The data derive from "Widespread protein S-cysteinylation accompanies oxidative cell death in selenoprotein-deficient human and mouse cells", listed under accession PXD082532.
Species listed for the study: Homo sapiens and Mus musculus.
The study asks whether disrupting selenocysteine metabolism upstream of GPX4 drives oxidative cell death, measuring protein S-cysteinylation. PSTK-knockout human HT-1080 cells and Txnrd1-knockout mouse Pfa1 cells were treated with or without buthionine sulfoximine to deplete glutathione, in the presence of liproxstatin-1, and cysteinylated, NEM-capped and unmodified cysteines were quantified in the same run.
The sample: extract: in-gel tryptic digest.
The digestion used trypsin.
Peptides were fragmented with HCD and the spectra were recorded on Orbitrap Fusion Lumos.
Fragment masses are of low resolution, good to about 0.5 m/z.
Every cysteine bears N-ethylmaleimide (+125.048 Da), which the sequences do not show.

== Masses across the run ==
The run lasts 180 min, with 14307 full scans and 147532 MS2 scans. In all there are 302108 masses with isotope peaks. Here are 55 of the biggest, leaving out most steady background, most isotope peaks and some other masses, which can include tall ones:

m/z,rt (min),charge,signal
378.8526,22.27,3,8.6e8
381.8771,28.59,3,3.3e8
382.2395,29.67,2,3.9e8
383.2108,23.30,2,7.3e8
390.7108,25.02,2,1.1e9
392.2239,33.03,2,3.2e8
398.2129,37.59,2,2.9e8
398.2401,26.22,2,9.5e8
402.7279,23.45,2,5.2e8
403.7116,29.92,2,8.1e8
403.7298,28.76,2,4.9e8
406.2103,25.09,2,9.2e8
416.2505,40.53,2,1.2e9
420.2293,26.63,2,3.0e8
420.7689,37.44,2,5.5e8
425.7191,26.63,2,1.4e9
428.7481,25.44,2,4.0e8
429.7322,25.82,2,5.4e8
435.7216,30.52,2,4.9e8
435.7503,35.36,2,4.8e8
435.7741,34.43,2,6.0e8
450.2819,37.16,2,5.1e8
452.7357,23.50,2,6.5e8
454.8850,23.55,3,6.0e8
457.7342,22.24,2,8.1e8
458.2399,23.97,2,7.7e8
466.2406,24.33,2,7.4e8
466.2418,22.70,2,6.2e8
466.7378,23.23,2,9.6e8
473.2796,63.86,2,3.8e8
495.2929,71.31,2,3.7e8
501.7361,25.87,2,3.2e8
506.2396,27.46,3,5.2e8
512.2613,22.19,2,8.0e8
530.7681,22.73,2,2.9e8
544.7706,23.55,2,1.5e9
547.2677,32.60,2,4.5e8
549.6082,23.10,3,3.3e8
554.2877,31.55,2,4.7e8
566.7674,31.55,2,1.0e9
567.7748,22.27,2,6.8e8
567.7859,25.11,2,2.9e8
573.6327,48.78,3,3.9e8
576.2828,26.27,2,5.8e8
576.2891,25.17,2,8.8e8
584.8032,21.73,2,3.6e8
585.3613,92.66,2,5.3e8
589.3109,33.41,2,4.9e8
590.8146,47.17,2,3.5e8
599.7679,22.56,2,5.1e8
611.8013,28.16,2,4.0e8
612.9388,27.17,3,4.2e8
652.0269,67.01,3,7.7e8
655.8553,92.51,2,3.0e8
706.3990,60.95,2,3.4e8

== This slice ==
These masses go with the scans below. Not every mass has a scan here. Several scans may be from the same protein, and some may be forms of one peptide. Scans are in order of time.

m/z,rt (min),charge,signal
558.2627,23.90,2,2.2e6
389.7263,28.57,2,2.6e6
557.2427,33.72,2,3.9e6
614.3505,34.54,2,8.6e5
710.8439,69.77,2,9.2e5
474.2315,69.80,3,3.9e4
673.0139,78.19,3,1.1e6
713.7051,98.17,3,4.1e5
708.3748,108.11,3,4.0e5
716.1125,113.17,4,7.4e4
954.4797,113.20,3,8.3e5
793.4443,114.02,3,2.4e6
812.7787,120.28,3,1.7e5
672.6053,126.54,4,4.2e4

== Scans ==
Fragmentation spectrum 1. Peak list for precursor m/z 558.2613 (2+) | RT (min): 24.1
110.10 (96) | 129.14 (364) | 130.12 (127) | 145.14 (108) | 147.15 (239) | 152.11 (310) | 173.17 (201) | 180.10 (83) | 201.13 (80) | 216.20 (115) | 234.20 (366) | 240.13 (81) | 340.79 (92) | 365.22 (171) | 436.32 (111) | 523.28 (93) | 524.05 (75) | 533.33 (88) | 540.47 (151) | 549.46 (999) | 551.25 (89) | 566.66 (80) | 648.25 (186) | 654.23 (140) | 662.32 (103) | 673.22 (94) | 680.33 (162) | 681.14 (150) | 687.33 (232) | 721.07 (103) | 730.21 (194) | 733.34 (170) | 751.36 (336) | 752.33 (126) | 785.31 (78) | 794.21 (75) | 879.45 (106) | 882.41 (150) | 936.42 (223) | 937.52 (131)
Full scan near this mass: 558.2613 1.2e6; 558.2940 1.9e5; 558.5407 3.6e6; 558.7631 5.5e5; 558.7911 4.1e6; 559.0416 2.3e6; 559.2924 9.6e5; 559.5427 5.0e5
Assigned peaks: 110.10 = Imm-H, 129.14 = y1-H2O+, 147.15 = y1+, 152.11 = a1+, 180.10 = b1+, 216.20 = y2-H2O+, 234.20 = y2+, 340.79 = b6++, 365.22 = y3+, 436.32 = y4+, 523.28 = a5+, 533.33 = b5-H2O+, 549.46 = precursor-H2O++, 551.25 = b5+, 662.32 = b6-H2O+, 680.33 = b6+, 733.34 = b7-H2O+, 751.36 = b7+, 752.33 = b7+ isotope, 879.45 = y8+, 882.41 = b8+, 936.42 = y9+, 937.52 = y9+ isotope
Matches:
- (ac)-HGSNIEAMSK	85%

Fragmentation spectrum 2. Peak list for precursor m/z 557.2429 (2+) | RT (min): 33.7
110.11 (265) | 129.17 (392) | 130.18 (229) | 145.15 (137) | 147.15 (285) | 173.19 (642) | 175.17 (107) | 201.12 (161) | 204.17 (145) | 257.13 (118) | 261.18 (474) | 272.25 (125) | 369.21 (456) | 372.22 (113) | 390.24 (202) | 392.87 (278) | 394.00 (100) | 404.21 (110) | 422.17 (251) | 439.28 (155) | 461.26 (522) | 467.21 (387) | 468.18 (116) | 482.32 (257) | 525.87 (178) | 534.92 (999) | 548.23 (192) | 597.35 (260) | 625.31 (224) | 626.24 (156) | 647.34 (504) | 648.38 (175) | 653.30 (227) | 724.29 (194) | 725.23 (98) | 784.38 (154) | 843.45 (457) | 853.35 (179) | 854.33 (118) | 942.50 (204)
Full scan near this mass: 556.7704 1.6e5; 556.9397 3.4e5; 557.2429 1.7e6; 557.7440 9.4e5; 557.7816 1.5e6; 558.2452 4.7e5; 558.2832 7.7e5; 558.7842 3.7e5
Assigned peaks: 110.11 = Imm-H, 129.17 = y1-H2O+, 147.15 = y1+, 201.12 = a1+, 204.17 = y2+, 261.18 = y3+, 372.22 = y4-H2O+, 390.24 = y4+, 392.87 = y7++, 439.28 = a3+, 461.26 = y5+, 467.21 = b3+, 468.18 = b3+ isotope, 548.23 = precursor-H2O++, 625.31 = a4+, 647.34 = y6+, 648.38 = y6+ isotope, 653.30 = b4+, 724.29 = b5+, 725.23 = b5+ isotope, 784.38 = y7+, 853.35 = b6+, 854.33 = b6+ isotope
Matches:
- CTHWAEGGK	99%

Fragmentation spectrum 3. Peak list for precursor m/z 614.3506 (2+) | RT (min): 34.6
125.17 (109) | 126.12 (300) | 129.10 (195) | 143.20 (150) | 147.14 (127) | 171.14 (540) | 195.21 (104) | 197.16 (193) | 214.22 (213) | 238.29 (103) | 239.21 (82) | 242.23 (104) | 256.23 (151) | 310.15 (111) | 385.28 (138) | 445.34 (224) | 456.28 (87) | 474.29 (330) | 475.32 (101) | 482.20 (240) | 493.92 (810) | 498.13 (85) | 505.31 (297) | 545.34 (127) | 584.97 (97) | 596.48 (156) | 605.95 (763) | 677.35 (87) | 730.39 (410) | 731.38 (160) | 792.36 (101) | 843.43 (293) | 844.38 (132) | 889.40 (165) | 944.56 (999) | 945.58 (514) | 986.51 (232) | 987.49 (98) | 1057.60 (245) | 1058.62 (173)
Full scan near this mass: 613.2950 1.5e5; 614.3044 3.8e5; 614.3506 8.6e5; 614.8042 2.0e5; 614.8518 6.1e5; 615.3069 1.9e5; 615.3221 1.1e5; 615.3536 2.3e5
Assigned peaks: 129.10 = y1-H2O+, 143.20 = a1+, 147.14 = y1+, 171.14 = b1+, 256.23 = a2+, 385.28 = b3+, 456.28 = y4-H2O+, 474.29 = y4+, 475.32 = y4+ isotope, 545.34 = y5+, 730.39 = y7+, 731.38 = y7+ isotope, 843.43 = y8+, 844.38 = y8+ isotope, 944.56 = y9+, 945.58 = y9+ isotope, 1057.60 = y10+, 1058.62 = y10+ isotope
Matches:
- (ac)-KITIGQAPTEK	85%
- K(ac)ITIGQAPTEK	5%

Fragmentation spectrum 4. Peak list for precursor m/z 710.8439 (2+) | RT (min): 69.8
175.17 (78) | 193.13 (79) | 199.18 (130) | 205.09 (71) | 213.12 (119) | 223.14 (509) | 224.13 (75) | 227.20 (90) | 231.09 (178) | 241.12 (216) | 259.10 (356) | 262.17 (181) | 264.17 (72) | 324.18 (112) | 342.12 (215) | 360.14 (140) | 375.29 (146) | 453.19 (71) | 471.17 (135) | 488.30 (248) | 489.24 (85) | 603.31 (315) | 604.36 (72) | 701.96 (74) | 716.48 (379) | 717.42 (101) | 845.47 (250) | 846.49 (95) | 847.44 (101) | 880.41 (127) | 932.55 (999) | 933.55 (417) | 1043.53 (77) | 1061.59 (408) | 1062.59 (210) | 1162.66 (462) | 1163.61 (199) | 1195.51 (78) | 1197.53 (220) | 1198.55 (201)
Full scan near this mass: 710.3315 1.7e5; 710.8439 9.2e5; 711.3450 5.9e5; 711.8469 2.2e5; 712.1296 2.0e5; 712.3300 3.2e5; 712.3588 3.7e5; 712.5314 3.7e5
Assigned peaks: 175.17 = y1+, 231.09 = a2+, 241.12 = b2-H2O+, 259.10 = b2+, 262.17 = y2+, 342.12 = b3-H2O+, 360.14 = b3+, 375.29 = y3+, 471.17 = b4-H2O+, 488.30 = y4+, 489.24 = b4+, 603.31 = y5+, 604.36 = y5+ isotope, 701.96 = precursor-H2O++, 716.48 = y6+, 717.42 = y6+ isotope, 845.47 = y7+, 846.49 = y7+ isotope, 932.55 = y8+, 933.55 = y8+ isotope, 1043.53 = y9-H2O+, 1061.59 = y9+, 1062.59 = y9+ isotope, 1162.66 = y10+, 1163.61 = y10+ isotope
Matches:
- (ac)-TDTESELDLISR	85%

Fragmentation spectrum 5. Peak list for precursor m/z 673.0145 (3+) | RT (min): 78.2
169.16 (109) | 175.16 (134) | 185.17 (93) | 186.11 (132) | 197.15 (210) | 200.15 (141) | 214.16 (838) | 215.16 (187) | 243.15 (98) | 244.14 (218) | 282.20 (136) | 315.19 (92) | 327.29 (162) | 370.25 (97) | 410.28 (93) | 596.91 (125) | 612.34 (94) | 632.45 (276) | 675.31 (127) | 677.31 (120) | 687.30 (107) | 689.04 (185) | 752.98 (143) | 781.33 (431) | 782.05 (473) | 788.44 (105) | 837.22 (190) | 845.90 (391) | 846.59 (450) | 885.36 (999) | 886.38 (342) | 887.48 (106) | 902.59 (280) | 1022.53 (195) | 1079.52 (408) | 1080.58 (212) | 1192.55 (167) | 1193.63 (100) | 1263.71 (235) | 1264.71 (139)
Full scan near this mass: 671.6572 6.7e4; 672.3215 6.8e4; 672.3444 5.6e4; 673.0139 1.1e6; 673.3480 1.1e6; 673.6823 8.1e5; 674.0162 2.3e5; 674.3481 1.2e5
Assigned peaks: 175.16 = y1+, 186.11 = a2+, 197.15 = b2-NH3+, 214.16 = b2+, 327.29 = b3+, 596.91 = y11++, 632.45 = y12++, 675.31 = y6+, 689.04 = y13++, 752.98 = y15++, 781.33 = y16++, 788.44 = y7+, 845.90 = y17++, 885.36 = y8+, 886.38 = y8+ isotope, 902.59 = y18++, 1022.53 = y9+, 1079.52 = y10+, 1080.58 = y10+ isotope, 1192.55 = y11+, 1193.63 = y11+ isotope, 1263.71 = y12+, 1264.71 = y12+ isotope
Matches:
- VNIEGGAIALGHPLGASGCR	99%

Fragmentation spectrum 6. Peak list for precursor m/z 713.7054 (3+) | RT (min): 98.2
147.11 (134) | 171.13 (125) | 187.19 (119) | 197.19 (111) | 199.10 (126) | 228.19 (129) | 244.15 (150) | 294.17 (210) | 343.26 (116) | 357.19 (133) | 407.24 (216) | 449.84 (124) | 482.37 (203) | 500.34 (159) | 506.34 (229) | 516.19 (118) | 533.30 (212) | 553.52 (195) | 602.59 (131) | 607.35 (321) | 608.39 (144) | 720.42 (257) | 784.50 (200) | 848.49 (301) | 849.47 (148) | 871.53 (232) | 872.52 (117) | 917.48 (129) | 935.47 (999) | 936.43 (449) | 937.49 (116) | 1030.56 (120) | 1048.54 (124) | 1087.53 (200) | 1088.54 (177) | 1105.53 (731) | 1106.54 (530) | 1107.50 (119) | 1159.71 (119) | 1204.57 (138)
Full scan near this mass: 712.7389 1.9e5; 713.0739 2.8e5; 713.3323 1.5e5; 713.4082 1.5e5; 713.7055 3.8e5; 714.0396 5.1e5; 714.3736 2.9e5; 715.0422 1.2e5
Assigned peaks: 147.11 = y1+, 294.17 = y2+, 407.24 = y3+, 506.34 = y4+, 533.30 = b5+, 553.52 = b11++, 607.35 = y5+, 608.39 = y5+ isotope, 720.42 = y6+, 848.49 = y8+, 849.47 = y8+ isotope, 917.48 = y9-H2O+ or b9-H2O+, 935.47 = y9+ or b9+, 1048.54 = b10+, 1087.53 = b11-H2O+, 1105.53 = b11+, 1106.54 = b11+ isotope, 1204.57 = b12+
Matches:
- KGEPVSAEDLGVSGALTVLM(ox)K with a sodium ion in place of a proton (+21.982 Da) (unlocalised)	90%

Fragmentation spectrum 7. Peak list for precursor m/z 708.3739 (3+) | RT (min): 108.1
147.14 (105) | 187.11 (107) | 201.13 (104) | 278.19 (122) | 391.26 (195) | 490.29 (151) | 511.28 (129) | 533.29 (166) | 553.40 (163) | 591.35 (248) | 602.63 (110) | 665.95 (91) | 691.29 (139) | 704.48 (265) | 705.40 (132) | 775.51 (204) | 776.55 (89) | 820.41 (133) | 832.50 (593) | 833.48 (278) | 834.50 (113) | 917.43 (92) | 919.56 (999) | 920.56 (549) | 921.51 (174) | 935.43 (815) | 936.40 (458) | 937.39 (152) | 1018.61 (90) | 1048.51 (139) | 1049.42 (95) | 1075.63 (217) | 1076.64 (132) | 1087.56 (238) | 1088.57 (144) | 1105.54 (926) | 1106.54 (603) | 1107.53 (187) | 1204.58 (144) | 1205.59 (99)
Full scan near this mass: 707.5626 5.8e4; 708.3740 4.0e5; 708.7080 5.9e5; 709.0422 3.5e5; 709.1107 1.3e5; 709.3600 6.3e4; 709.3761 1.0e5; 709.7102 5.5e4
Against scan 6, this peptide measures about 15.99 Da lighter. The peaks in common include scan 6's b5+, b10+, b11+, b11++, b12+ and y1+. Shifted by that mass: scan 6's y2+ to 278.19, y3+ to 391.26, y4+ to 490.29, y5+ to 591.35, y6+ to 704.48.
Assigned peaks: 147.14 = y1+, 278.19 = y2+, 391.26 = y3+, 490.29 = y4+, 533.29 = b5+, 553.40 = b11++, 591.35 = y5+, 602.63 = b12++, 665.95 = b14-H2O++, 691.29 = b7+, 704.48 = y6+, 705.40 = y6+ isotope, 775.51 = y7+, 776.55 = y7+ isotope, 820.41 = b8+, 832.50 = y8+, 833.48 = y8+ isotope, 917.43 = b9-H2O+, 919.56 = y9+, 920.56 = y9+ isotope, 935.43 = b9+, 936.40 = b9+ isotope, 1018.61 = y10+, 1048.51 = b10+, 1049.42 = b10+ isotope, 1075.63 = y11+, 1076.64 = y11+ isotope, 1087.56 = b11-H2O+, 1088.57 = b11-H2O+ isotope, 1105.54 = b11+, 1106.54 = b11+ isotope, 1204.58 = b12+, 1205.59 = b12+ isotope
Matches:
- KGEPVSAEDLGVSGALTVLMK and a sodium ion in place of a proton (+21.982 Da), position not fixed by the fragments	90%

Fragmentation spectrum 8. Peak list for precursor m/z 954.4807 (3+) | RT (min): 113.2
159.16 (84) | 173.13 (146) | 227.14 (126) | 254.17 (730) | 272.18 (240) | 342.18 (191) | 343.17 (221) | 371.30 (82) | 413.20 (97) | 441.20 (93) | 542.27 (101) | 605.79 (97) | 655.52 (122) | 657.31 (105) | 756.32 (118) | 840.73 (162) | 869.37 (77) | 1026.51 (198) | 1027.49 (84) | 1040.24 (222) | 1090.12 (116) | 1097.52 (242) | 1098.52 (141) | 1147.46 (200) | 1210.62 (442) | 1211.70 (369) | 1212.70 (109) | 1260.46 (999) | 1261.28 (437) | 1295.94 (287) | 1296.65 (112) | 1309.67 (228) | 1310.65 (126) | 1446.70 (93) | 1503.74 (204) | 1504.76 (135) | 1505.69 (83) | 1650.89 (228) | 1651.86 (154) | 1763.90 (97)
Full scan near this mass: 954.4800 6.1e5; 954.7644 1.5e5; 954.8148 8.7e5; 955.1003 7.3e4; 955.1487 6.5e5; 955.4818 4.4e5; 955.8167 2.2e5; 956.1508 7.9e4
Assigned peaks: 173.13 = b2+, 254.17 = b3-H2O+, 272.18 = b3+, 343.17 = b4+, 371.30 = y3+, 605.79 = y11++, 655.52 = y12++, 840.73 = y23+++, 1026.51 = y9+, 1027.49 = y9+ isotope, 1040.24 = y19++, 1097.52 = y10+, 1147.46 = y21++, 1210.62 = y11+, 1260.46 = y23++, 1295.94 = y24++, 1309.67 = y12+, 1310.65 = y12+ isotope, 1446.70 = y13+, 1503.74 = y14+, 1504.76 = y14+ isotope, 1650.89 = y15+, 1763.90 = y16+
Matches:
- ATVAPEDVSEVIFGHVLAAGCGQNPVR	99%

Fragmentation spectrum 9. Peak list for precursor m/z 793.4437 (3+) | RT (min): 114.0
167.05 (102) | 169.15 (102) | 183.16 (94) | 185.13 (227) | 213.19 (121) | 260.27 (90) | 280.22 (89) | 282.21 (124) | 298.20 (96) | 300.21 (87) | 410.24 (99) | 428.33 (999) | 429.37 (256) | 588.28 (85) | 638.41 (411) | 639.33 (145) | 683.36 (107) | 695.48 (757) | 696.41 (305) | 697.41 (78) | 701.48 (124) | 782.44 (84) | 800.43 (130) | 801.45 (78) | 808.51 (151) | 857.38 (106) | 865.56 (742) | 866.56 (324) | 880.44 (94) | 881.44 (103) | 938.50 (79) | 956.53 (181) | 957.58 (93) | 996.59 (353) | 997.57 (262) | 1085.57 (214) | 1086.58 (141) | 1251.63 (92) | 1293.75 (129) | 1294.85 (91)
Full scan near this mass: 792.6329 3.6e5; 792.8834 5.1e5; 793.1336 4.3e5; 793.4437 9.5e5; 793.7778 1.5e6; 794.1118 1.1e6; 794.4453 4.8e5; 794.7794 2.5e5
Assigned peaks: 185.13 = a2+, 213.19 = b2+, 260.27 = y2+, 282.21 = b3-H2O+, 300.21 = b3+, 410.24 = y4-H2O+, 428.33 = y4+, 429.37 = y4+ isotope, 638.41 = y6+, 639.33 = y6+ isotope, 695.48 = y7+, 696.41 = y7+ isotope, 701.48 = b6+, 782.44 = b7-H2O+, 800.43 = b7+, 801.45 = b7+ isotope, 808.51 = y8+, 857.38 = b8+, 865.56 = y9+, 866.56 = y9+ isotope, 956.53 = b9+, 957.58 = b9+ isotope, 996.59 = y10+, 997.57 = y10+ isotope, 1085.57 = b10+, 1086.58 = b10+ isotope, 1251.63 = b12-H2O+, 1293.75 = y13+, 1294.85 = y13+ isotope
Matches:
- IVSWSQVGVEPSIMGIGPIPAIK	99%

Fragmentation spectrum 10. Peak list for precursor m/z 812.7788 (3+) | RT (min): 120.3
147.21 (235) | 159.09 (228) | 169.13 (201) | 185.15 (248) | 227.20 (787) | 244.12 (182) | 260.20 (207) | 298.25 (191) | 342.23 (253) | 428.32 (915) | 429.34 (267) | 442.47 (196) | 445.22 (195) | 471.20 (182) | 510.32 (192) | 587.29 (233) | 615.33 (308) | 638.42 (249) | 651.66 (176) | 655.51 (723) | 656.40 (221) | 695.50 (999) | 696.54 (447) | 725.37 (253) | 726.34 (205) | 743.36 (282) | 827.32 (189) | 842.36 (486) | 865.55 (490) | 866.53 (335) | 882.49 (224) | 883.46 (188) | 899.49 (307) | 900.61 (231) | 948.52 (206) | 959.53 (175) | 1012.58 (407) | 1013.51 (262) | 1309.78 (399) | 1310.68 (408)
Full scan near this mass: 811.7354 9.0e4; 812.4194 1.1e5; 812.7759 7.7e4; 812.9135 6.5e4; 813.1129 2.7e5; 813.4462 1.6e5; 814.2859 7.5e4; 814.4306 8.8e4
Against scan 9, the neutral mass is about 58.01 Da heavier. The peaks in common include scan 9's y2+, y4+, y6+, y7+ and y9+.
Assigned peaks: 147.21 = y1+, 159.09 = Imm-W, 227.20 = a2+, 260.20 = y2+, 342.23 = b3+, 428.32 = y4+, 429.34 = y4+ isotope, 510.32 = b4-H2O+, 587.29 = a5+, 615.33 = b5+, 638.42 = y6+, 655.51 = y13++, 695.50 = y7+, 696.54 = y7+ isotope, 725.37 = b6-H2O+, 743.36 = b6+, 842.36 = b7+, 865.55 = y9+, 866.53 = y9+ isotope, 882.49 = b8-NH3+, 899.49 = b8+, 948.52 = b18++, 1012.58 = y10+, 1013.51 = y10+ isotope, 1309.78 = y13+, 1310.68 = y13+ isotope
Matches:
- (ac)-IVSWSQVGVEPSIM(ox)GIGPIPAIK	75%

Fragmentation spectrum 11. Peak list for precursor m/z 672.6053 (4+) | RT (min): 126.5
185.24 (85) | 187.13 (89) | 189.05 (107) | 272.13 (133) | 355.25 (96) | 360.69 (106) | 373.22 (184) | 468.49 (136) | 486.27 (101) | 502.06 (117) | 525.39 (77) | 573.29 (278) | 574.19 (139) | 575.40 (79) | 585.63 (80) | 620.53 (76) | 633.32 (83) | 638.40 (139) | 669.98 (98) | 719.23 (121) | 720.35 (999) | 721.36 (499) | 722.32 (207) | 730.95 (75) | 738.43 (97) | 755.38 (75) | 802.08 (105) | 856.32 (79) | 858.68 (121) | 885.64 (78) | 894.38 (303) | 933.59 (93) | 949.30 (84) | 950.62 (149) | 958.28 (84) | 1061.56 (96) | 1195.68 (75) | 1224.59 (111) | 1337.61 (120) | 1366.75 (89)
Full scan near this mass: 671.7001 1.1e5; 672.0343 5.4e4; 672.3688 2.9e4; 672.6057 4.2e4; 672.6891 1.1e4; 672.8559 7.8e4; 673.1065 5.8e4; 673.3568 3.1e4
Assigned peaks: 189.05 = b2+, 272.13 = b3-H2O+, 360.69 = y5++, 373.22 = b4-H2O+, 486.27 = b5-H2O+, 573.29 = y4+, 574.19 = y4+ isotope, 720.35 = y5+, 721.36 = y5+ isotope, 755.38 = b8-H2O+, 802.08 = y13++, 858.68 = y14++, 894.38 = y15++, 933.59 = y7+, 958.28 = y16++, 1061.56 = y8+, 1195.68 = b13-H2O+, 1224.59 = y9+, 1337.61 = y10+
Matches:
- STTTIGLVQALGAHLYQNVFACVR	99%

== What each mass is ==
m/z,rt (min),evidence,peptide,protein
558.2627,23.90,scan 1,(ac)-HGSNIEAMSK,ACAT2
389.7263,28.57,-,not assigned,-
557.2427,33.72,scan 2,CTHWAEGGK,MTHFD1
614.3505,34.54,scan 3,(ac)-KITIGQAPTEK (site uncertain),MTHFD1
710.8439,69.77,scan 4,(ac)-TDTESELDLISR,MTHFD1
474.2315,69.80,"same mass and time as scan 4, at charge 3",(ac)-TDTESELDLISR,MTHFD1
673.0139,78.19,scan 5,VNIEGGAIALGHPLGASGCR,ACAT2
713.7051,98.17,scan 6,"KGEPVSAEDLGVSGALTVLM(ox)K and a sodium ion in place of a proton (+21.982 Da), position not fixed by the fragments",MTHFD1
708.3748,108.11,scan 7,KGEPVSAEDLGVSGALTVLMK + a sodium ion in place of a proton (+21.982 Da) (site open),MTHFD1
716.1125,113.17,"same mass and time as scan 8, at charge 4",ATVAPEDVSEVIFGHVLAAGCGQNPVR,ACAT2
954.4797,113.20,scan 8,ATVAPEDVSEVIFGHVLAAGCGQNPVR,ACAT2
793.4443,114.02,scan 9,IVSWSQVGVEPSIMGIGPIPAIK,ACAT2
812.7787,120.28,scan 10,(ac)-IVSWSQVGVEPSIM(ox)GIGPIPAIK (uncertain),"ACAT2, if the peptide is right"
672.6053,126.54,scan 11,STTTIGLVQALGAHLYQNVFACVR,MTHFD1

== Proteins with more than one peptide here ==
- Scans 1, 5, 8 and 9: 4 peptides of Acetyl-CoA acetyltransferase, cytosolic (ACAT2, Q9BWD1, Homo sapiens). These scans cover residues 45-71, 224-233, 280-302 and 342-361 of its 397 residues. Scan 10 may belong here too.
- Scans 2, 3, 4, 6, 7 and 11: 5 peptides of C-1-tetrahydrofolate synthase, cytoplasmic (MTHFD1, P11586, Homo sapiens). These scans cover residues 387-410, 543-553, 596-616, 761-772 and 785-793 of its 935 residues.